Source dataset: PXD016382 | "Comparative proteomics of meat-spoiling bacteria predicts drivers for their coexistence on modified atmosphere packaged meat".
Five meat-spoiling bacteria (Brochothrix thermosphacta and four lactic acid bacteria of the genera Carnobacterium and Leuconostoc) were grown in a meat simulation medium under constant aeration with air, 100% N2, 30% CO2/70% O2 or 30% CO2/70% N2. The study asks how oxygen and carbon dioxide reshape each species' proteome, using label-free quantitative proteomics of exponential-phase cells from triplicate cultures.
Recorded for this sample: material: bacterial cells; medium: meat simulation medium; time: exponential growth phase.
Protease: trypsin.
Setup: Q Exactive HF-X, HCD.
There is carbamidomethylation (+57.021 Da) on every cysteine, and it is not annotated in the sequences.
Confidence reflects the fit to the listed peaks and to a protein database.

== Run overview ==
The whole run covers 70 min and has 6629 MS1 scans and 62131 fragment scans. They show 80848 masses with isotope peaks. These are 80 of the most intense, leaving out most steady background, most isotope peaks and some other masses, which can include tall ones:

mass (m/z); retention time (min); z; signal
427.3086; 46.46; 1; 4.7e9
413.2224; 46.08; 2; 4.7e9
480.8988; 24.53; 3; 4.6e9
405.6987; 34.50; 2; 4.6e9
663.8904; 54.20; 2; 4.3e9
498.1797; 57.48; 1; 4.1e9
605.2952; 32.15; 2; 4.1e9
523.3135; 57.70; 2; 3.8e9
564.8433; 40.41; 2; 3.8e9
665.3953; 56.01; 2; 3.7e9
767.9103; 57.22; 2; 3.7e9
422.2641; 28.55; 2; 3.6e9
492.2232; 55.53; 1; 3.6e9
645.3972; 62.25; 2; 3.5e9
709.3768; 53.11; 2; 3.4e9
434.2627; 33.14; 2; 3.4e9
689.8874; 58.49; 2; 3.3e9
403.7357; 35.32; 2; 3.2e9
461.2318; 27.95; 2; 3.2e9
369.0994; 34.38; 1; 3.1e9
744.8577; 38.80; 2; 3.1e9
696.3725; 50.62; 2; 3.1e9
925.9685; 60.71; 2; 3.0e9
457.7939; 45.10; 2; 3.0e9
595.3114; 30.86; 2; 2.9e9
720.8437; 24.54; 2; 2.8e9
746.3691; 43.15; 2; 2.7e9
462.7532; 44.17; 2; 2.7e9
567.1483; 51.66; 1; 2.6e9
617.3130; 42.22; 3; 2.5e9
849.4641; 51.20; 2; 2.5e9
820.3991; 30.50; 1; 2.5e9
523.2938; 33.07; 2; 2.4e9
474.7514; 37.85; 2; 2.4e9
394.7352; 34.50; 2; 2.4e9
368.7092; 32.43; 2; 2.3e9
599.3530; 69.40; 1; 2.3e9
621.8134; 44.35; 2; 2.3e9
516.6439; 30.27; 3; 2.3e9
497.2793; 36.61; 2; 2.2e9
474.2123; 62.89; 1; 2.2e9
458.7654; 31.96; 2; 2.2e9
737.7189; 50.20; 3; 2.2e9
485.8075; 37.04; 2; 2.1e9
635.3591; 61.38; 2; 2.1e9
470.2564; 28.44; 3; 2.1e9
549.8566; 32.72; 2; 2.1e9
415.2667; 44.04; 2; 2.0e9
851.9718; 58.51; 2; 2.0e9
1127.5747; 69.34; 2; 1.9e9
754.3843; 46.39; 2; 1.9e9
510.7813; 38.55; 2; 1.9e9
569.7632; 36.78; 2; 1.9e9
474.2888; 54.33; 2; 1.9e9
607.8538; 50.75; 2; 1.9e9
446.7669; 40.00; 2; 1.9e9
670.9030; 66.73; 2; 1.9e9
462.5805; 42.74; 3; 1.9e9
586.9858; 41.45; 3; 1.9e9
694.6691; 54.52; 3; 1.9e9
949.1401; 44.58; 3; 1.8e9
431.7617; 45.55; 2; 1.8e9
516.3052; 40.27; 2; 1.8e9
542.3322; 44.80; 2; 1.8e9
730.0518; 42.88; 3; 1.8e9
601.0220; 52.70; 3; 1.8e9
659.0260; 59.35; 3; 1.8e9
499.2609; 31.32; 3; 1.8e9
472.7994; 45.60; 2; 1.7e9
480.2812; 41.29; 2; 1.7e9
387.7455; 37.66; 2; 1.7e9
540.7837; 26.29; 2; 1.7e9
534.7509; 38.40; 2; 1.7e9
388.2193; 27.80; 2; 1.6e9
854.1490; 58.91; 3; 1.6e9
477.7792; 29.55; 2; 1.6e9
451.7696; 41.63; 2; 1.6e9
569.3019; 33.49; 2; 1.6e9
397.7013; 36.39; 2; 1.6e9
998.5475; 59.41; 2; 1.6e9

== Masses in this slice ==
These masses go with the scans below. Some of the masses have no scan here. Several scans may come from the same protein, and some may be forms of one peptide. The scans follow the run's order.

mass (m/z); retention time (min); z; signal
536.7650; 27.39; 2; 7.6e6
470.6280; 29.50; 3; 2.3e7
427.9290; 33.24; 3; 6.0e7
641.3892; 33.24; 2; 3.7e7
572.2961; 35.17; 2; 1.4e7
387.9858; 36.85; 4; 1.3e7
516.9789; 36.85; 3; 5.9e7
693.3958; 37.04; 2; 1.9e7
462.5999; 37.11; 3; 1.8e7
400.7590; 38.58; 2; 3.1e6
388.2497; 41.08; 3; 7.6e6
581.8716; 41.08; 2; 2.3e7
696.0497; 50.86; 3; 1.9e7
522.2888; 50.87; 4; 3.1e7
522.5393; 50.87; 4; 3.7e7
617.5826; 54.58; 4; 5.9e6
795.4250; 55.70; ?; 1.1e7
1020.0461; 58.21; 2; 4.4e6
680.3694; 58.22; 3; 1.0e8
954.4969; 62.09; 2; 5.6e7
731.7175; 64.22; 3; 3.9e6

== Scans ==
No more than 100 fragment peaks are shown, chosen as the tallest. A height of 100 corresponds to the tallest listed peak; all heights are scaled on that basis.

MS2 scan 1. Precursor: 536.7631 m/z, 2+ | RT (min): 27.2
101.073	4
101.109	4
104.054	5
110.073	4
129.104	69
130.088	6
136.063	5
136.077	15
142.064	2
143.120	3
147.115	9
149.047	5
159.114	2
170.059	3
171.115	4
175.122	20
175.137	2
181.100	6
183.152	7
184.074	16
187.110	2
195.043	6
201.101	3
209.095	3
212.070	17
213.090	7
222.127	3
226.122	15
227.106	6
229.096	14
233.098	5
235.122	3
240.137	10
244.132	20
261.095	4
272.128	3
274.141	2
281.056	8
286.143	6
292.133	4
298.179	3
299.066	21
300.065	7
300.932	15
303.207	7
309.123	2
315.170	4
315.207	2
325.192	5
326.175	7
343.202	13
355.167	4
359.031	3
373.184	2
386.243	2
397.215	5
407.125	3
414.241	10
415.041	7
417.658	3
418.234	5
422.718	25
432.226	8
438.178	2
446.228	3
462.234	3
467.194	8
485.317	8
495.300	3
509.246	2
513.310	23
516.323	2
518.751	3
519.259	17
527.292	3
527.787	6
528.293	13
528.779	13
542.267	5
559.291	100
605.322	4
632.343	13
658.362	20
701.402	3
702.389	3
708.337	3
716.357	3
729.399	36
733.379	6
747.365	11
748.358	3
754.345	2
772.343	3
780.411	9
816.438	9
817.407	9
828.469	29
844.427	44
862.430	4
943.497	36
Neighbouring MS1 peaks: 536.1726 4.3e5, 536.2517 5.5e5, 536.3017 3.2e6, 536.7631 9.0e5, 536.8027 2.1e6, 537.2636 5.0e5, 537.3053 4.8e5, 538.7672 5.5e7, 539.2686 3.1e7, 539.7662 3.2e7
Ions assigned:
y1: 175.122
y4: 432.226
y5: 519.259
y6: 632.343
y8: 844.427
y8^2: 422.718
b2: 229.096
b2-17: 212.070
b3-17: 309.123
a2: 201.101
Sequence: NNPDLSGAER (confidence 99%)

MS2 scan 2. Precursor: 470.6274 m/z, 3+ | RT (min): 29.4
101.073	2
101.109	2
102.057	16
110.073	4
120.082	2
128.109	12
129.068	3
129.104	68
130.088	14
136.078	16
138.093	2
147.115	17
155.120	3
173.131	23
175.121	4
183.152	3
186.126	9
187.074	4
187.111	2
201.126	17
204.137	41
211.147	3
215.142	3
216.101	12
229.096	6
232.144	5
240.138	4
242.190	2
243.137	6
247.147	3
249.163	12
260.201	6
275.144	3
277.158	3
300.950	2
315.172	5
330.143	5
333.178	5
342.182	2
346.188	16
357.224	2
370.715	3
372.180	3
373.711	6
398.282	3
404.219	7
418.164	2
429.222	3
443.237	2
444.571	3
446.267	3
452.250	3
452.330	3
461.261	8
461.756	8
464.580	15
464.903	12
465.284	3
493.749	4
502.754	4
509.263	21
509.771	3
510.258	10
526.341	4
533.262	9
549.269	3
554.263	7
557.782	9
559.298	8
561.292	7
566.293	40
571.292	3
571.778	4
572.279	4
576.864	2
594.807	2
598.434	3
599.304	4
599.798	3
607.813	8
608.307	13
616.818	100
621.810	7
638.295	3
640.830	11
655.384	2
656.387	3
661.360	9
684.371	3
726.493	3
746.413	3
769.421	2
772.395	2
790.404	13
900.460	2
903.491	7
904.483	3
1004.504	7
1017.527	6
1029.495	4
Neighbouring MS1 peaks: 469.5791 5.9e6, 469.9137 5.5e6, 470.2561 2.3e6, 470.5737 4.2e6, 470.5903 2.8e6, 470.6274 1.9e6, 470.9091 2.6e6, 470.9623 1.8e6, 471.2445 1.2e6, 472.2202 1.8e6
Ions assigned:
y1: 147.115
y2: 260.201
y5: 598.434
y6: 726.493
y10^2: 576.864
b5: 571.292
b6: 684.371
y1-18: 129.104
y1-17: 130.088
y2-18: 242.190
y4-18: 452.330
b2-18: 240.138
b5-17: 554.263
b8-18^2: 461.756
a1: 101.109
imm. Q: 101.073
imm. E: 102.057
Sequence: KEQANIQKPLLK (confidence 90%)
Probably co-isolated: KYIEEGKDLEGK (3+, m/z 470.26): y2 204.137, y3 333.178, y4 446.267, y5 561.292, y7 746.413, y9 1004.504

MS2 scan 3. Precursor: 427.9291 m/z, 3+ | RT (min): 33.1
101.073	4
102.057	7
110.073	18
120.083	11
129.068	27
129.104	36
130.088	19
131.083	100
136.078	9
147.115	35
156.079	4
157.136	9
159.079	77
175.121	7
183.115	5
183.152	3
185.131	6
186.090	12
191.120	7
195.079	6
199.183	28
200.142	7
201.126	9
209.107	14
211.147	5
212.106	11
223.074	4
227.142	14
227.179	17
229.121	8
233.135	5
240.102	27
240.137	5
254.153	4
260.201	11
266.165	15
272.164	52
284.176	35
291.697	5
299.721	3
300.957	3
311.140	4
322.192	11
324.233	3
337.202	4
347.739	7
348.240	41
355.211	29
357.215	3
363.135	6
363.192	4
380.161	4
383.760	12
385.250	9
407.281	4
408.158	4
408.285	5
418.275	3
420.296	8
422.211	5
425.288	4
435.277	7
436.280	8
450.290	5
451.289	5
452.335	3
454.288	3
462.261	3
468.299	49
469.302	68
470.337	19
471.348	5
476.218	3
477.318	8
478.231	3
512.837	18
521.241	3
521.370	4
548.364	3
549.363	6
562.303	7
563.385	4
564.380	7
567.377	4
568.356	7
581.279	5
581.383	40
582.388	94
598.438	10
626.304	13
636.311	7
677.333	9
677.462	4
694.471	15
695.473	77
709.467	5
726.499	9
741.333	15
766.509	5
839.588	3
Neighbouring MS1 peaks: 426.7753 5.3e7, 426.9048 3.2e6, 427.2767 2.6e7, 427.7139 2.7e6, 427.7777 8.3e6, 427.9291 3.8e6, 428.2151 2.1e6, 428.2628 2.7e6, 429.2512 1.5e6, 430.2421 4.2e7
Compared with scan 2, this peptide measures about 128.09 Da lighter. Shared peaks include that scan's y1, y2, y5 and y6.
Ions assigned:
y1: 147.115
y2: 260.201
y4: 470.337
y5: 598.438
y5^2: 299.721
y6: 726.499
y7: 839.588
y7^2: 420.296
y8^2: 477.318
y9^2: 512.837
y1-18: 129.104
y1-17: 130.088
y6-17: 709.467
y10-17^2: 568.356
b2-18: 240.102
b3-18: 311.140
a1: 102.057
imm. Q: 101.073
Sequence: EQANIQKPLLK (confidence 90%)
Probably co-isolated: SALLIAHK (2+, m/z 426.77): b2 159.079, b3 272.164, y2 284.176, b4 385.250, y4 468.299, y5 581.383, y6 694.471

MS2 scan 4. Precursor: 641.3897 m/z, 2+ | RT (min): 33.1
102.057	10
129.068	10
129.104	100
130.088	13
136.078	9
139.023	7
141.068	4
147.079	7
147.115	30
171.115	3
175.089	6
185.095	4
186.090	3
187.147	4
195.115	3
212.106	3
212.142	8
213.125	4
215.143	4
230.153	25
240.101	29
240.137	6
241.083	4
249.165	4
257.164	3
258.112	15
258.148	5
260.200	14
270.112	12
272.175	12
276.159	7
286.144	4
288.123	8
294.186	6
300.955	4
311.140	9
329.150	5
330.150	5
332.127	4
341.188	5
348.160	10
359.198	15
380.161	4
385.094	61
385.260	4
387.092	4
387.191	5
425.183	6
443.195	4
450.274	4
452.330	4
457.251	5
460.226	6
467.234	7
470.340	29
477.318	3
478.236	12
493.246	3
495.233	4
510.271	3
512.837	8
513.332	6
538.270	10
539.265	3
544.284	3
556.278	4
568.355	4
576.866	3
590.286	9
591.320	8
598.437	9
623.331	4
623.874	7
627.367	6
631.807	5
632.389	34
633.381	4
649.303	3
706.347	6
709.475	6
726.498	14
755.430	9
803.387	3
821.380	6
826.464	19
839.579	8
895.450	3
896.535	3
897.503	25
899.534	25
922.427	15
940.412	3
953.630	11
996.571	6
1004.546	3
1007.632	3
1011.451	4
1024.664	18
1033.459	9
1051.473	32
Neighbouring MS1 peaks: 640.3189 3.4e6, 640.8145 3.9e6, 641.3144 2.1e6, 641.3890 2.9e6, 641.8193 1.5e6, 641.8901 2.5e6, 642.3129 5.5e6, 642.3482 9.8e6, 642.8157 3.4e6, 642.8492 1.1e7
The same neutral mass as scan 3, at another charge and at about the same time. Recurring here: that scan's y1, y2, y4, y5, y6, y7, y8^2 and y9^2.
Ions assigned:
y1: 147.115
y2: 260.200
y4: 470.340
y5: 598.437
y6: 726.498
y7: 839.579
y8: 953.630
y8^2: 477.318
y9: 1024.664
y9^2: 512.837
y10^2: 576.866
b2: 258.112
b3: 329.150
b4: 443.195
b5: 556.278
y1-18: 129.104
y1-17: 130.088
y4-18: 452.330
y6-17: 709.475
y9-17: 1007.632
y10-17^2: 568.355
b2-18: 240.101
b2-17: 241.083
b3-18: 311.140
b4-18: 425.183
b5-18: 538.270
a1: 102.057
prec-18^2: 632.389
Sequence: EQANIQKPLLK (confidence 99%)
Probably co-isolated: ASEVAAQNQLPR (2+, m/z 642.35): y2 272.175, b3 288.123, y3 385.260, b4 387.191, y5 627.367, y6 755.430, y7 826.464, y8 897.503, y9 996.571

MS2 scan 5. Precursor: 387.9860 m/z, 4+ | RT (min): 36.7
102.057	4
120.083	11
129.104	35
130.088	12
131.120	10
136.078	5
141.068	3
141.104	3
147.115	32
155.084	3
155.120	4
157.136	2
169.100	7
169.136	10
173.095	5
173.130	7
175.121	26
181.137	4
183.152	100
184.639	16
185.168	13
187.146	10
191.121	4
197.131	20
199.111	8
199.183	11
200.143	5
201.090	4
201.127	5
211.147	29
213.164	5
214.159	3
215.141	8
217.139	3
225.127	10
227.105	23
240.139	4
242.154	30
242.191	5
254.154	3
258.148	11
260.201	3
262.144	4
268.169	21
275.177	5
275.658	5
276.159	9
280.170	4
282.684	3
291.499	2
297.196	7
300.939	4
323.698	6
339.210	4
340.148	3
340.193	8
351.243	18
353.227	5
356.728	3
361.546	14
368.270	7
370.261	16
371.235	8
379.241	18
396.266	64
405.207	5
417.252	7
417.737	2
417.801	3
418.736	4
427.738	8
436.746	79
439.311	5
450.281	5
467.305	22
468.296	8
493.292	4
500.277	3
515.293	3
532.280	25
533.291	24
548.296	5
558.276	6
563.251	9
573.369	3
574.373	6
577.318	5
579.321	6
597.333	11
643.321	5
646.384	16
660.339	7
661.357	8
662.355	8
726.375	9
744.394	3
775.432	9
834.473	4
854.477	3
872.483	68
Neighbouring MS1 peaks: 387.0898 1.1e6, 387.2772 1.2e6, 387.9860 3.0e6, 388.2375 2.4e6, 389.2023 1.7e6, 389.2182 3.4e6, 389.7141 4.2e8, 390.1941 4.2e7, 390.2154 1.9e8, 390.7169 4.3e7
Ions assigned:
y1: 147.115
y2: 276.159
y3: 405.207
y5: 646.384
y5^2: 323.698
y6: 775.432
y7: 872.483
y7^2: 436.746
y7^3: 291.499
y8^2: 493.292
y9^3: 361.546
b2: 200.143
b3: 297.196
b4: 396.266
b5: 467.305
b6^2: 282.684
y1-18: 129.104
y1-17: 130.088
y2-18: 258.148
y4-18: 515.293
y7-18: 854.477
y7-18^2: 427.738
b3-17: 280.170
b4-17: 379.241
b5-17: 450.281
a4: 368.270
a5: 439.311
internal-APV: 268.169
internal-APVA: 339.210
internal-IPE: 340.193
internal-EIK: 371.235
internal-EIKE: 500.277
internal-PEIKE: 597.333
internal-PEIKEE: 726.375
imm. E: 102.057
Sequence: KAPVAPIPEIKEEK (confidence 99%)

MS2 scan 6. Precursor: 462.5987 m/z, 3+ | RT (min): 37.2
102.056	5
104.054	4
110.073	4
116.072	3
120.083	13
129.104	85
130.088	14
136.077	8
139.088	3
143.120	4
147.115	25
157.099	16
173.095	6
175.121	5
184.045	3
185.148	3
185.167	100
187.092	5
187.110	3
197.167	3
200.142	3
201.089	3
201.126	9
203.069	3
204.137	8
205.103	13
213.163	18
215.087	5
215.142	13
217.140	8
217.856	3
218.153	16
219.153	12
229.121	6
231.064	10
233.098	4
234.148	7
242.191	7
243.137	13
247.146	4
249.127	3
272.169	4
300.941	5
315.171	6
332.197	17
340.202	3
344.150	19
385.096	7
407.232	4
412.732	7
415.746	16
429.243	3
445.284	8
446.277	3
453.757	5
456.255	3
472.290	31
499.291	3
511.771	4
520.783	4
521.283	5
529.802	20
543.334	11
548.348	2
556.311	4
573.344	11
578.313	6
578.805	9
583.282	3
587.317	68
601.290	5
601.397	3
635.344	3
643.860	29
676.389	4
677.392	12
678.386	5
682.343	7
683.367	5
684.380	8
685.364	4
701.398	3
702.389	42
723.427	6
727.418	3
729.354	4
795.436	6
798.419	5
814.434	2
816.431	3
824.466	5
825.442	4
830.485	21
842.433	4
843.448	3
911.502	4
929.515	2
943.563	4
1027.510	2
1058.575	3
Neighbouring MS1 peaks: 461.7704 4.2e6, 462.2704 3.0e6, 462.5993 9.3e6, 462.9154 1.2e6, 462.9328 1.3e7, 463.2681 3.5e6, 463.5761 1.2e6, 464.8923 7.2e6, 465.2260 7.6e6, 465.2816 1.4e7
Ions assigned:
y1: 147.115
y2: 218.153
y3: 332.197
y4: 445.284
y5: 573.344
y6: 702.389
y7: 830.485
y7^2: 415.746
y8: 943.563
y8^2: 472.290
y9^2: 529.802
y10^2: 587.317
y11^2: 643.860
b2: 213.163
y1-18: 129.104
y1-17: 130.088
y2-18: 200.142
y2-17: 201.126
y3-17: 315.171
y5-17: 556.311
y6-18: 684.380
y6-17: 685.364
y7-17^2: 407.232
y10-18^2: 578.313
y10-17^2: 578.805
y11-17^2: 635.344
b7-18: 795.436
a2: 185.167
internal-DD-28: 203.069
internal-ID: 229.121
internal-DD: 231.064
internal-LK: 242.191
internal-IDD: 344.150
internal-LKEQ: 499.291
imm. E: 102.056
Sequence: VIDDLKEQINAK (confidence 99%)

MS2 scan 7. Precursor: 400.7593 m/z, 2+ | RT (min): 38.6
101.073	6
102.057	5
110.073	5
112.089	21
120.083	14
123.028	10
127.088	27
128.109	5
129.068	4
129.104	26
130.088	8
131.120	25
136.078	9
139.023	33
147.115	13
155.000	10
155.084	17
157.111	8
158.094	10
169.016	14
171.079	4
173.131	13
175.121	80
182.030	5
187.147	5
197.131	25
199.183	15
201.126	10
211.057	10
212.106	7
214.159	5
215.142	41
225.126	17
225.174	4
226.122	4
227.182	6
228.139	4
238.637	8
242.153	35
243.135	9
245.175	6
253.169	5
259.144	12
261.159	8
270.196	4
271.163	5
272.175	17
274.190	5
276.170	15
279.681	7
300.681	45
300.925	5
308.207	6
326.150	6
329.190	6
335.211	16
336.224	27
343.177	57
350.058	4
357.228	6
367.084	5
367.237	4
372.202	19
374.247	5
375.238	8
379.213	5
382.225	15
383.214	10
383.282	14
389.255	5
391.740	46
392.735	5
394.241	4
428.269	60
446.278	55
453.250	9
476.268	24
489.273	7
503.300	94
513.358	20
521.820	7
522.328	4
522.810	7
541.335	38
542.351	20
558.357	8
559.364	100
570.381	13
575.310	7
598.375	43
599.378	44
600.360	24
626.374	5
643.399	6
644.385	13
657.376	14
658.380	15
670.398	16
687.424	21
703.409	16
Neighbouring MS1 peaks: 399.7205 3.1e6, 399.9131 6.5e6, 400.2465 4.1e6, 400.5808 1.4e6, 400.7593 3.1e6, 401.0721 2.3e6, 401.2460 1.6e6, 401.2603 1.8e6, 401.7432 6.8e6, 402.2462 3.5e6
Ions assigned:
y1: 175.121
y2: 276.170
y3: 375.238
y4: 446.278
y5: 559.364
y6: 687.424
b2: 242.153
y1-18: 157.111
y1-17: 158.094
y2-17: 259.144
y3-18: 357.228
y4-18: 428.269
y6-17: 670.398
y6-18^2: 335.211
b2-17: 225.126
a2: 214.159
imm. Q: 101.073
imm. R-17: 112.089
Sequence: IQLAVTR (confidence 99%)

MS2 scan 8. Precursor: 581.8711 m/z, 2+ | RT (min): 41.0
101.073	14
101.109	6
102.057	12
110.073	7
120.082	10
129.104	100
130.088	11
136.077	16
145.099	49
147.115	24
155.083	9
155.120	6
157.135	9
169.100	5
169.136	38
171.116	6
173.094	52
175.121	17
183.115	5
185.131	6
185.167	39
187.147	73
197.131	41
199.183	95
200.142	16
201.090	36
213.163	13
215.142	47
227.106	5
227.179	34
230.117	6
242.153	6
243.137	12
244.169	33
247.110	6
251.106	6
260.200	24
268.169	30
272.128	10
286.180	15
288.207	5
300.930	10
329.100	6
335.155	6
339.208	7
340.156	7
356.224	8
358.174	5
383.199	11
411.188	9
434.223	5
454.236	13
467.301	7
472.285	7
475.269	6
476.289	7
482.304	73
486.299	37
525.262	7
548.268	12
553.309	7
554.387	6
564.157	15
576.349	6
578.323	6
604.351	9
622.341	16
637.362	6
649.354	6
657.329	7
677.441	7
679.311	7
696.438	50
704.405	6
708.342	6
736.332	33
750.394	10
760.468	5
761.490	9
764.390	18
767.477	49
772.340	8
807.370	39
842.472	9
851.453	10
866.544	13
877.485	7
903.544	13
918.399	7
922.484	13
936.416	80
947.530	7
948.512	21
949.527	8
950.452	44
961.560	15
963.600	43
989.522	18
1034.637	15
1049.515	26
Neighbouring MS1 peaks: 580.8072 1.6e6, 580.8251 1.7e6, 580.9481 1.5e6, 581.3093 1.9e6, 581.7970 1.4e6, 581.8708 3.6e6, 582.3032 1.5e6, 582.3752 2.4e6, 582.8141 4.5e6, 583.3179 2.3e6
Against scan 5, this peptide measures about 386.19 Da lighter. The peaks in common include scan 5's b2, b5 and y1. Moved by the same mass: that scan's y5 to 260.200 (y2 here), y7 to 486.299 (y4 here).
Ions assigned:
y1: 147.115
y2: 260.200
y4: 486.299
y6: 696.438
y7: 767.477
y8: 866.544
y9: 963.600
y9^2: 482.304
y10: 1034.637
b2: 200.142
b5: 467.301
b7: 677.441
b9: 903.544
y1-18: 129.104
y1-17: 130.088
b2-17: 183.115
a1: 101.109
internal-APV: 268.169
internal-APVA: 339.208
imm. E: 102.057
Sequence: KAPVAPIPEIK (confidence 99%)
Probably co-isolated: LIEAGMNVCR (2+, m/z 581.79): y1 175.121, b2 227.179, y2 335.155, b3 356.224, y3 434.223, y4 548.268, y5 679.311, y6 736.332, y7 807.370, y8 936.416

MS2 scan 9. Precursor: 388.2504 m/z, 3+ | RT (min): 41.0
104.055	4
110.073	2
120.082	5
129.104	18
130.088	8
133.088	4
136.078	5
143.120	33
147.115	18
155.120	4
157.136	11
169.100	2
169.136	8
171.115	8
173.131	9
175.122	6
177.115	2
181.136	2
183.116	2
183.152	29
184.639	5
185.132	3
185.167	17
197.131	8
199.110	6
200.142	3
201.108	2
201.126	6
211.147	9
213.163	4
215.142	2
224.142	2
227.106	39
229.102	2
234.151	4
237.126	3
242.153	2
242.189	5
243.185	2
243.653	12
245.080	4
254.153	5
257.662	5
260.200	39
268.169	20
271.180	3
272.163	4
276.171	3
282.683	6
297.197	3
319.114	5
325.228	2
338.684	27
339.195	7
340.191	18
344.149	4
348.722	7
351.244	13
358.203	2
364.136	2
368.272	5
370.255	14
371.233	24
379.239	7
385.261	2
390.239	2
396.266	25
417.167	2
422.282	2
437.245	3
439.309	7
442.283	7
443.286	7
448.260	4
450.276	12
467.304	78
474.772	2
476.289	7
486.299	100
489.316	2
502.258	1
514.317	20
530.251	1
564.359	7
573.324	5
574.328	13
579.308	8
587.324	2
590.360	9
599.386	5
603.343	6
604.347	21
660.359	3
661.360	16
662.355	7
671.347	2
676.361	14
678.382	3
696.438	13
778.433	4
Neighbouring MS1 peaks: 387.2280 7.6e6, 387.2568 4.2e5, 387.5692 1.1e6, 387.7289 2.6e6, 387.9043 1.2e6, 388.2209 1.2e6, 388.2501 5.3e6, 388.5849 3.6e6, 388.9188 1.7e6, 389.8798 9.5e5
The same neutral mass as scan 8, at another charge and at about the same time. Shared peaks include that scan's b2, b5, y1, y2, y4 and y6.
Ions assigned:
y1: 147.115
y2: 260.200
y4: 486.299
y4^2: 243.653
y5: 599.386
y6: 696.438
y6^2: 348.722
b2: 200.142
b3: 297.197
b4: 396.266
b5: 467.304
b6: 564.359
b6^2: 282.683
y1-18: 129.104
y1-17: 130.088
y2-18: 242.189
y3-18: 371.233
b2-17: 183.116
b4-17: 379.239
b5-17: 450.276
a4: 368.272
a5: 439.309
internal-APV: 268.169
internal-IPE: 340.191
internal-PIPE: 437.245
Sequence: KAPVAPIPEIK (confidence 99%)

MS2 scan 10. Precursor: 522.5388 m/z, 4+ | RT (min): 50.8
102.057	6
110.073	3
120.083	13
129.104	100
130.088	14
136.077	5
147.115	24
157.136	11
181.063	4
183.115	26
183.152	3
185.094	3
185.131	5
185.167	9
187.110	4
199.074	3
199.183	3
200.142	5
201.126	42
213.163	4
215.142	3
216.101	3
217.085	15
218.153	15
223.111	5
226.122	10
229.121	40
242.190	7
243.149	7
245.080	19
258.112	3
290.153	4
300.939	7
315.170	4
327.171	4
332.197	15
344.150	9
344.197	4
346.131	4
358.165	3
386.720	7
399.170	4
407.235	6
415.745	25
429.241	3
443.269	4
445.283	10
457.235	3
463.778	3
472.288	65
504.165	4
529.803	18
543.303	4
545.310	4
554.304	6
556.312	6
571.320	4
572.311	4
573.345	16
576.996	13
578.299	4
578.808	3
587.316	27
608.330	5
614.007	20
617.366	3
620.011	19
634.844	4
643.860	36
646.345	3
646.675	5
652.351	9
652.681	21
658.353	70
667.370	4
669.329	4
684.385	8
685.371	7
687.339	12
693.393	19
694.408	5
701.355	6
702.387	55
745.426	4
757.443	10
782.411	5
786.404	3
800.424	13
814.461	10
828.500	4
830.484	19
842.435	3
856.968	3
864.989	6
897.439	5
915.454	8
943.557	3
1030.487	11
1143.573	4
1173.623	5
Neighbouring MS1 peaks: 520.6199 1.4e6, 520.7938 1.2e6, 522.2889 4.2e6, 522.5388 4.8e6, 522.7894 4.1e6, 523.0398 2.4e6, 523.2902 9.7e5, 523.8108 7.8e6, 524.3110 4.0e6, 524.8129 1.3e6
Ions assigned:
y1: 147.115
y2: 218.153
y3: 332.197
y4: 445.283
y5: 573.345
y6: 702.387
y7: 830.484
y7^2: 415.745
y8^2: 472.288
y9^2: 529.803
y10: 1173.623
y10^2: 587.316
y11^2: 643.860
y12^2: 693.393
y13^2: 757.443
y14^2: 814.461
y15^2: 864.989
y15^3: 576.996
y16^3: 620.011
y17^3: 658.353
b2: 229.121
b3: 358.165
b6: 701.355
b7: 800.424
b10: 1143.573
y1-18: 129.104
y1-17: 130.088
y2-18: 200.142
y3-17: 315.170
y5-17: 556.312
y7-17^2: 407.235
y8-17^2: 463.778
y10-17^2: 578.808
y12-18^2: 684.385
b7-18: 782.411
a2: 201.126
internal-VI-28: 185.167
internal-VI: 213.163
internal-TN: 216.101
internal-DE-28: 217.085
internal-LK: 242.190
internal-NK: 243.149
internal-DE: 245.080
internal-EQ: 258.112
internal-IDD: 344.150
internal-TNK: 344.197
internal-DET: 346.131
internal-TNKV: 443.269
internal-IDDL: 457.235
imm. E: 102.057
Sequence: LDETNKVIDDLKEQINAK with an M+1 precursor (confidence 99%)

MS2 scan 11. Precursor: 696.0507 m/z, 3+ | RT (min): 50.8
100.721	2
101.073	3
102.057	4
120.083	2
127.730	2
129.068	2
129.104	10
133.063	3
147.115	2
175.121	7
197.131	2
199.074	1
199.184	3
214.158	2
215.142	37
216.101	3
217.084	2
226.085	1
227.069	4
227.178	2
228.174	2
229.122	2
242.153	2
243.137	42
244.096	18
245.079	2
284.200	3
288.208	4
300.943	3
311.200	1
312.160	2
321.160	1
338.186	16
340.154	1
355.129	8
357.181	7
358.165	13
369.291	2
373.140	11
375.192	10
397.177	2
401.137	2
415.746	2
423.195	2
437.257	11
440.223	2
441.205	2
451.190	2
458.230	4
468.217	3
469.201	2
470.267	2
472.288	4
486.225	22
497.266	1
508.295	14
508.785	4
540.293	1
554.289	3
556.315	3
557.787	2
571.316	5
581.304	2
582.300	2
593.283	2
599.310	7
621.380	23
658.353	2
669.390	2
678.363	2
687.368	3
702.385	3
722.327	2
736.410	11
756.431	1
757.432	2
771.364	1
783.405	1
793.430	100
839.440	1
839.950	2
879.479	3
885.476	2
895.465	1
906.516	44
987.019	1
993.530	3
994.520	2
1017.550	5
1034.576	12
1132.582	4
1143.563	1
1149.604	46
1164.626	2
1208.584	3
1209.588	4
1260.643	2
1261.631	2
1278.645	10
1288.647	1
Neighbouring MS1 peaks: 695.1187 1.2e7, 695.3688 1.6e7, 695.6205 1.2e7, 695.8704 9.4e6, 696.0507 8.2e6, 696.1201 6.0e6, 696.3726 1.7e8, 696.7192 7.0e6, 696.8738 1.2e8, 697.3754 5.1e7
Against scan 6, this peptide measures about 700.36 Da heavier. Recurring here: scan 6's y1, y6, y7^2 and y8^2.
Ions assigned:
y1: 147.115
y6: 702.385
y7^2: 415.746
y8^2: 472.288
y13^2: 757.432
y17^2: 987.019
y17^3: 658.353
b2: 229.122
b3: 358.165
b10: 1143.563
y1-18: 129.104
y5-17: 556.315
b3-18: 340.154
b4-18: 441.205
b7-17: 783.405
imm. Q: 101.073
imm. E: 102.057
Sequence: LDETNKVIDDLKEQINAK (confidence 90%)
Probably co-isolated: IEDQLGDLAVYR (2+, m/z 696.37): y1 175.121, b2 243.137, y2 338.186, y3 437.257, b4 486.225, y4 508.295, b5 599.310, y5 621.380, y6 736.410, b7 771.364, y7 793.430, y8 906.516, y9 1034.576, y10 1149.604, y11 1278.645

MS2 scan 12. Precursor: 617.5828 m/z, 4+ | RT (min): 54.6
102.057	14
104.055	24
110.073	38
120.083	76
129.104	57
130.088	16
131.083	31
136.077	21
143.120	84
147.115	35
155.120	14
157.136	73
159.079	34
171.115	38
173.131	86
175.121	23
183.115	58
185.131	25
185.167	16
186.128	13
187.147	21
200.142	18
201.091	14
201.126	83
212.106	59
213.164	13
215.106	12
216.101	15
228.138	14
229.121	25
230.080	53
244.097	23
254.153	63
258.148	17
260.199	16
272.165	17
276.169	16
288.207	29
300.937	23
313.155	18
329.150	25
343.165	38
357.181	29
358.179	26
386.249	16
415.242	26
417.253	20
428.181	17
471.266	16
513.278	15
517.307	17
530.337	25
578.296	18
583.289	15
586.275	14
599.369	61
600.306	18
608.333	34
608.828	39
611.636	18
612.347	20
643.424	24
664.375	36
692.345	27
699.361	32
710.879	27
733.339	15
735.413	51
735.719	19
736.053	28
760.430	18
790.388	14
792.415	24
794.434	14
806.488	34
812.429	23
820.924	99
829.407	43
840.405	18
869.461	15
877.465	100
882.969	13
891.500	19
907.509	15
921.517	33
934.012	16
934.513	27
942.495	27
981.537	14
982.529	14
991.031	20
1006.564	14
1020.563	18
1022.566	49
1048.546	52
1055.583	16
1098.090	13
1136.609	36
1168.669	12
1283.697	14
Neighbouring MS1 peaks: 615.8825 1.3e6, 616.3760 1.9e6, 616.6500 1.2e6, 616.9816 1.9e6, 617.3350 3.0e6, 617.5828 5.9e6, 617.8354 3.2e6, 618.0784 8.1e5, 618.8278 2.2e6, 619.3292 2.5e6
Ions assigned:
y1: 147.115
y2^2: 131.083
y4: 415.242
y5: 578.296
y6: 692.345
y7: 829.407
y8: 942.495
y9: 1055.583
y10: 1168.669
y11: 1283.697
y12^2: 710.879
y13^2: 792.415
y14^2: 820.924
y15^2: 877.465
y16^2: 934.012
y17^2: 991.031
y18^2: 1048.546
y18^3: 699.361
y19^2: 1098.090
b2: 201.126
b3: 272.165
b6: 600.306
b20^3: 736.053
y1-18: 129.104
y1-17: 130.088
y17-17^2: 982.529
b2-18: 183.115
b3-18: 254.153
b6-17: 583.289
a2: 173.131
internal-SAV: 258.148
internal-VDN: 329.150
internal-DNI: 343.165
imm. H: 110.073
imm. Y: 136.077
y16^2 isotope: 934.513
Sequence: LSAVDNIIGYHDLLIHNYGPNK with an M+1 precursor (confidence 99%)

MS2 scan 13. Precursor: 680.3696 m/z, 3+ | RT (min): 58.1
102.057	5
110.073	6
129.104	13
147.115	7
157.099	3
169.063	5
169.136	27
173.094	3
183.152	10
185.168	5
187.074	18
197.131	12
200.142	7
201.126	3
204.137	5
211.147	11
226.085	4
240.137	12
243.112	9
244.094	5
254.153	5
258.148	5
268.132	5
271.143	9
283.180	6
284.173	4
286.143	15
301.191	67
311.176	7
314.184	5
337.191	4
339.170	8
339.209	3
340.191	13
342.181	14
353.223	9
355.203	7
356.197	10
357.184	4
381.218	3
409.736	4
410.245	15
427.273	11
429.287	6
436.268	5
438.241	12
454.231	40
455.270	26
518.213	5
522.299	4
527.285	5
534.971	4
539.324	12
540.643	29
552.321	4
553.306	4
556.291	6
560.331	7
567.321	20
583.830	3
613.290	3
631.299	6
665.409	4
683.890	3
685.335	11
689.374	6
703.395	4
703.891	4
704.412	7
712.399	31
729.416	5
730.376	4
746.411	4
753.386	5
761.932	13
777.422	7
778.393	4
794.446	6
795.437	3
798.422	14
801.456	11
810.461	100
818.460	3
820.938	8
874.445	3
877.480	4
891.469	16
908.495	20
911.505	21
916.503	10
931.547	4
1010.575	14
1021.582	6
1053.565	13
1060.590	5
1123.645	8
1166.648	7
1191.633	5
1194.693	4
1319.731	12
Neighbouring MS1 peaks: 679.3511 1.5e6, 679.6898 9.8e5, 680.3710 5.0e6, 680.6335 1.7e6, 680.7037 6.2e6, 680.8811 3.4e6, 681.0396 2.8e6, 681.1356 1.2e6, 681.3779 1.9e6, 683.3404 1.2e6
Ions assigned:
y1: 147.115
y2: 284.173
y5: 556.291
y6: 685.335
y7: 798.422
y8: 911.505
y9: 1010.575
y11: 1194.693
y14^2: 777.422
y15^2: 820.938
y16^2: 877.480
b2: 187.074
b3: 286.143
y1-18: 129.104
b2-18: 169.063
b3-18: 268.132
b4-18: 381.218
a1: 102.057
a3: 258.148
imm. H: 110.073
Sequence: EGVISTEEALVLLENSAHK (confidence 99%)

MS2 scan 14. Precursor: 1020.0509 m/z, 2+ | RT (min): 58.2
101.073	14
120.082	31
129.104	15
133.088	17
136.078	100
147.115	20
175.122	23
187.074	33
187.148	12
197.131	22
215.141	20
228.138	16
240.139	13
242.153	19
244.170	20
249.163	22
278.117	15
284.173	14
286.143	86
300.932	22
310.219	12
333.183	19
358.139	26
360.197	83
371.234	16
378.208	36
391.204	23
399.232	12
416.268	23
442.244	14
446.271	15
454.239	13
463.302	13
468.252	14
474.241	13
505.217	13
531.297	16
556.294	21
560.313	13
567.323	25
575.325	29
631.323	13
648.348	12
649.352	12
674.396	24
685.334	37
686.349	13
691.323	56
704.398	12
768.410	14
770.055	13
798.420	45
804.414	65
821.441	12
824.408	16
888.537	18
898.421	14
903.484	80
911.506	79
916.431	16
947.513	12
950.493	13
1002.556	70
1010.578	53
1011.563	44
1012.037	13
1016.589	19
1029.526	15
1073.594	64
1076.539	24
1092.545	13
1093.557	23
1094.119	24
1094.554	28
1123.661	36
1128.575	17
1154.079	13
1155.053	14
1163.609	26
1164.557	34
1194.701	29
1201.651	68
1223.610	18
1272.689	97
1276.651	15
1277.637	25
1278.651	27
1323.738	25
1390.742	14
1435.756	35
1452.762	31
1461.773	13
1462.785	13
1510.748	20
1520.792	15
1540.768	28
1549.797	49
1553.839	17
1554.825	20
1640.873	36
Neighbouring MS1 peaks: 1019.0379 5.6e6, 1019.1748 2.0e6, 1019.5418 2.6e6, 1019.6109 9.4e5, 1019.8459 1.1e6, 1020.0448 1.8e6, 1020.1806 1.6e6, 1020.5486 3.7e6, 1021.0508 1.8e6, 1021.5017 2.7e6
Same neutral mass as scan 13, at another charge and at about the same time. Recurring here: scan 13's y1, y2, y5, y6, y7, y8, y9 and y11.
Ions assigned:
y1: 147.115
y2: 284.173
y4: 442.244
y5: 556.294
y6: 685.334
y7: 798.420
y8: 911.506
y9: 1010.578
y10: 1123.661
y11: 1194.701
y12: 1323.738
y14: 1553.839
y15: 1640.873
b2: 187.074
b3: 286.143
b4: 399.232
b9: 916.431
b10: 1029.526
y1-18: 129.104
y13-17: 1435.756
y14-18^2: 768.410
b5-18: 468.252
b9-18: 898.421
a4: 371.234
Sequence: EGVISTEEALVLLENSAHK (confidence 99%)

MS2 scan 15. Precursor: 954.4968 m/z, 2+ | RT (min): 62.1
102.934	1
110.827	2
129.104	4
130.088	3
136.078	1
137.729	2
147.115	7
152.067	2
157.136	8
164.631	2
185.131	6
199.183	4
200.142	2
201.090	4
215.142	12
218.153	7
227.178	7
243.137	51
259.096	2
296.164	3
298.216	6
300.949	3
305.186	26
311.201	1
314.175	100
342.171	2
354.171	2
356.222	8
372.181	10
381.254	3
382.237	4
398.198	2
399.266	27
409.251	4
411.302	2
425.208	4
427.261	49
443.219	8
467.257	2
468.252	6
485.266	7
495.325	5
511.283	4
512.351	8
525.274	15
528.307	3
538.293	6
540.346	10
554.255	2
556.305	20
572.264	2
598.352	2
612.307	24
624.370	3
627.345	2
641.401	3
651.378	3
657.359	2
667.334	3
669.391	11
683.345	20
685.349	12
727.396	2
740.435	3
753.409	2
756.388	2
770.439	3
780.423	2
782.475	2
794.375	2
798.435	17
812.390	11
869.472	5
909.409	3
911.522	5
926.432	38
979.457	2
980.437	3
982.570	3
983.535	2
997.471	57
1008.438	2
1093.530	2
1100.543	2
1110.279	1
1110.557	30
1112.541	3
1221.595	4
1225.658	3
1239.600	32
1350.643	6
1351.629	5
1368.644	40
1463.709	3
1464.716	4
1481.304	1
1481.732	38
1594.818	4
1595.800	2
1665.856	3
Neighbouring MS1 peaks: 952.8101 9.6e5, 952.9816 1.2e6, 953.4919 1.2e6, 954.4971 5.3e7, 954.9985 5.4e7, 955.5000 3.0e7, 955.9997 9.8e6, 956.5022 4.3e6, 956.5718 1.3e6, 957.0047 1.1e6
Ions assigned:
y1: 147.115
y2: 218.153
y3: 305.186
y4: 468.252
y5: 525.274
y6: 612.307
y7: 683.345
y8: 812.390
y9: 926.432
y10: 997.471
y11: 1110.557
y12: 1239.600
y13: 1368.644
y14: 1481.732
y15: 1594.818
y16: 1665.856
b2: 243.137
b3: 314.175
b4: 427.261
b5: 540.346
b6: 669.391
b7: 798.435
b8: 911.522
b11: 1225.658
y1-18: 129.104
y1-17: 130.088
y2-18: 200.142
y8-18: 794.375
y9-17: 909.409
y10-18: 979.457
y10-17: 980.437
y11-17: 1093.530
y12-18: 1221.595
y13-18: 1350.643
y13-17: 1351.629
y14-18: 1463.709
y14-17: 1464.716
b3-18: 296.164
b4-18: 409.251
b6-18: 651.378
b7-18: 780.423
a2: 215.142
a4: 399.266
a5: 512.351
a7: 770.439
internal-AI-28: 157.136
internal-AI: 185.131
internal-IL-28: 199.183
internal-EA: 201.090
internal-IL: 227.178
internal-EE: 259.096
internal-AIL: 298.216
internal-LEE-18: 354.171
internal-ILE: 356.222
internal-LEE: 372.181
internal-EELA: 443.219
internal-ILEE: 485.266
imm. Y: 136.078
Sequence: LEAILEELANEASGYSAK (confidence 99%)

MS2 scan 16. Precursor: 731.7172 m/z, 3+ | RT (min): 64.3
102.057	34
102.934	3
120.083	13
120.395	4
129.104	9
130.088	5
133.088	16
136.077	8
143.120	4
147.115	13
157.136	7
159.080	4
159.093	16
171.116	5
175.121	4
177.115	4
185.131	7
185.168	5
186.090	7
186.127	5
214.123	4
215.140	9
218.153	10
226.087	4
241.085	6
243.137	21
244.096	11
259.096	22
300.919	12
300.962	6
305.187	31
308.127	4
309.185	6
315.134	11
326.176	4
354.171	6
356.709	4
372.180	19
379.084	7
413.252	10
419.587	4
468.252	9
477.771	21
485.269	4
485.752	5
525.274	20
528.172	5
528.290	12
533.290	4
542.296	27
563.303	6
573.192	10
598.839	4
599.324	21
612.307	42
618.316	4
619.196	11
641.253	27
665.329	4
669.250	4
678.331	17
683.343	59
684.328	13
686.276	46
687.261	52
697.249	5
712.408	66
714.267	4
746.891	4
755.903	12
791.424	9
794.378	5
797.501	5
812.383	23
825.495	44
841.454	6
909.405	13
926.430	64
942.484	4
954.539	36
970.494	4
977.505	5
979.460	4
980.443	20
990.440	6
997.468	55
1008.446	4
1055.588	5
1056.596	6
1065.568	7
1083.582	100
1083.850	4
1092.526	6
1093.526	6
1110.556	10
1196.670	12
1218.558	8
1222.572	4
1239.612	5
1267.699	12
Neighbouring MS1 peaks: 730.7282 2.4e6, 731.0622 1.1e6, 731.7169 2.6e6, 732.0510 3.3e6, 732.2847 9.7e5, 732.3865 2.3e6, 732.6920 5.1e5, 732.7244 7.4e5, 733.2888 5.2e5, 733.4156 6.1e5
Against scan 15, this peptide measures about 285.15 Da heavier. Recurring here: scan 15's y5, y6, y7, y8, y9, y10, y11 and y12. Shifted by that mass: scan 15's b2 to 528.290 (b4 here), b3 to 599.324 (b5 here), b4 to 712.408 (b6 here), b5 to 825.495 (b7 here), b6 to 954.539 (b8 here).
Ions assigned:
y1: 147.115
y2: 218.153
y3: 305.187
y4: 468.252
y5: 525.274
y6: 612.307
y7: 683.343
y8: 812.383
y9: 926.430
y10: 997.468
y11: 1110.556
y12: 1239.612
b4: 528.290
b5: 599.324
b6: 712.408
b6^2: 356.709
b7: 825.495
b7^2: 413.252
b8: 954.539
b8^2: 477.771
b9: 1083.582
b9^2: 542.296
b10: 1196.670
b10^2: 598.839
b11: 1267.699
b13^2: 755.903
b14^2: 791.424
y1-18: 129.104
y1-17: 130.088
y7-18: 665.329
y8-18: 794.378
y9-17: 909.405
y10-18: 979.460
y10-17: 980.443
y11-17: 1093.526
y12-17: 1222.572
b9-18: 1065.568
b9-18^2: 533.290
b13-18^2: 746.891
a1: 102.057
a7: 797.501
a9: 1055.588
internal-AI-28: 157.136
internal-AS: 159.080
internal-AI: 185.131
internal-AN: 186.090
internal-LE-28: 215.140
internal-NE-18: 226.087
internal-EE-18: 241.085
internal-LE: 243.137
internal-NE: 244.096
internal-EE: 259.096
internal-SGY: 308.127
internal-ANE: 315.134
internal-LEE-18: 354.171
internal-LEE: 372.180
internal-ILEE: 485.269
imm. Y: 136.077
a9 isotope: 1056.596
Sequence: ERLEAILEELANEASGYSAK (confidence 98%)
Probably co-isolated: FFVDHSADAIDWLDSMGIR (3+, m/z 732.36): y1 175.121, y5 563.303, y6 678.331, y8 977.505, b9 990.440, y9 1092.526, b11 1218.558

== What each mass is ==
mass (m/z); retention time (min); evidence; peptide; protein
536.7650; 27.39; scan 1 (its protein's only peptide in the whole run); NNPDLSGAER; essB (rests on one peptide)
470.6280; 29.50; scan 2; KEQANIQKPLLK; liaX
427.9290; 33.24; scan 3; EQANIQKPLLK; liaX
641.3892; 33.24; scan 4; EQANIQKPLLK; liaX
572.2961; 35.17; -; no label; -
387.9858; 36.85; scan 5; KAPVAPIPEIKEEK; liaX
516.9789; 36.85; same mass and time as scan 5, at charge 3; KAPVAPIPEIKEEK; liaX
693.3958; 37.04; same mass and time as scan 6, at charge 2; VIDDLKEQINAK; liaX
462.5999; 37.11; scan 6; VIDDLKEQINAK; liaX
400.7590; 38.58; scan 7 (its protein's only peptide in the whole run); IQLAVTR; Cation diffusion facilitator family transporter (A0AAW9K4F6) (rests on one peptide)
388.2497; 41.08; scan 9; KAPVAPIPEIK; liaX
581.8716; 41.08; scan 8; KAPVAPIPEIK; liaX
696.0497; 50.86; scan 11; LDETNKVIDDLKEQINAK; liaX
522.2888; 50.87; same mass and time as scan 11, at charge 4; LDETNKVIDDLKEQINAK; liaX
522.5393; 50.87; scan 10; LDETNKVIDDLKEQINAK with an M+1 precursor; liaX
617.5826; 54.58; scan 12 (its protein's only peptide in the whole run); LSAVDNIIGYHDLLIHNYGPNK with an M+1 precursor; Cation diffusion facilitator family transporter (A0AAW9K4F6) (rests on one peptide)
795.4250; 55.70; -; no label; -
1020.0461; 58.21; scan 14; EGVISTEEALVLLENSAHK; liaX
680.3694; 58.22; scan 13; EGVISTEEALVLLENSAHK; liaX
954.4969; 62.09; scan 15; LEAILEELANEASGYSAK; liaX
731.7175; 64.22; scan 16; ERLEAILEELANEASGYSAK; liaX

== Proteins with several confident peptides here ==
- Scans 2, 3, 4, 5, 6, 8, 9, 10, 11, 13, 14, 15 and 16: 9 peptides of Daptomycin-sensing surface protein LiaX (liaX, A0AAW9JQL8). These scans cover residues 13-31, 39-64 and 93-130 of its 528 residues.
- Scans 7 and 12: 2 peptides of Cation diffusion facilitator family transporter (RAK27_07845, A0AAW9K4F6). These scans cover residues 238-259 and 366-372 of its 390 residues.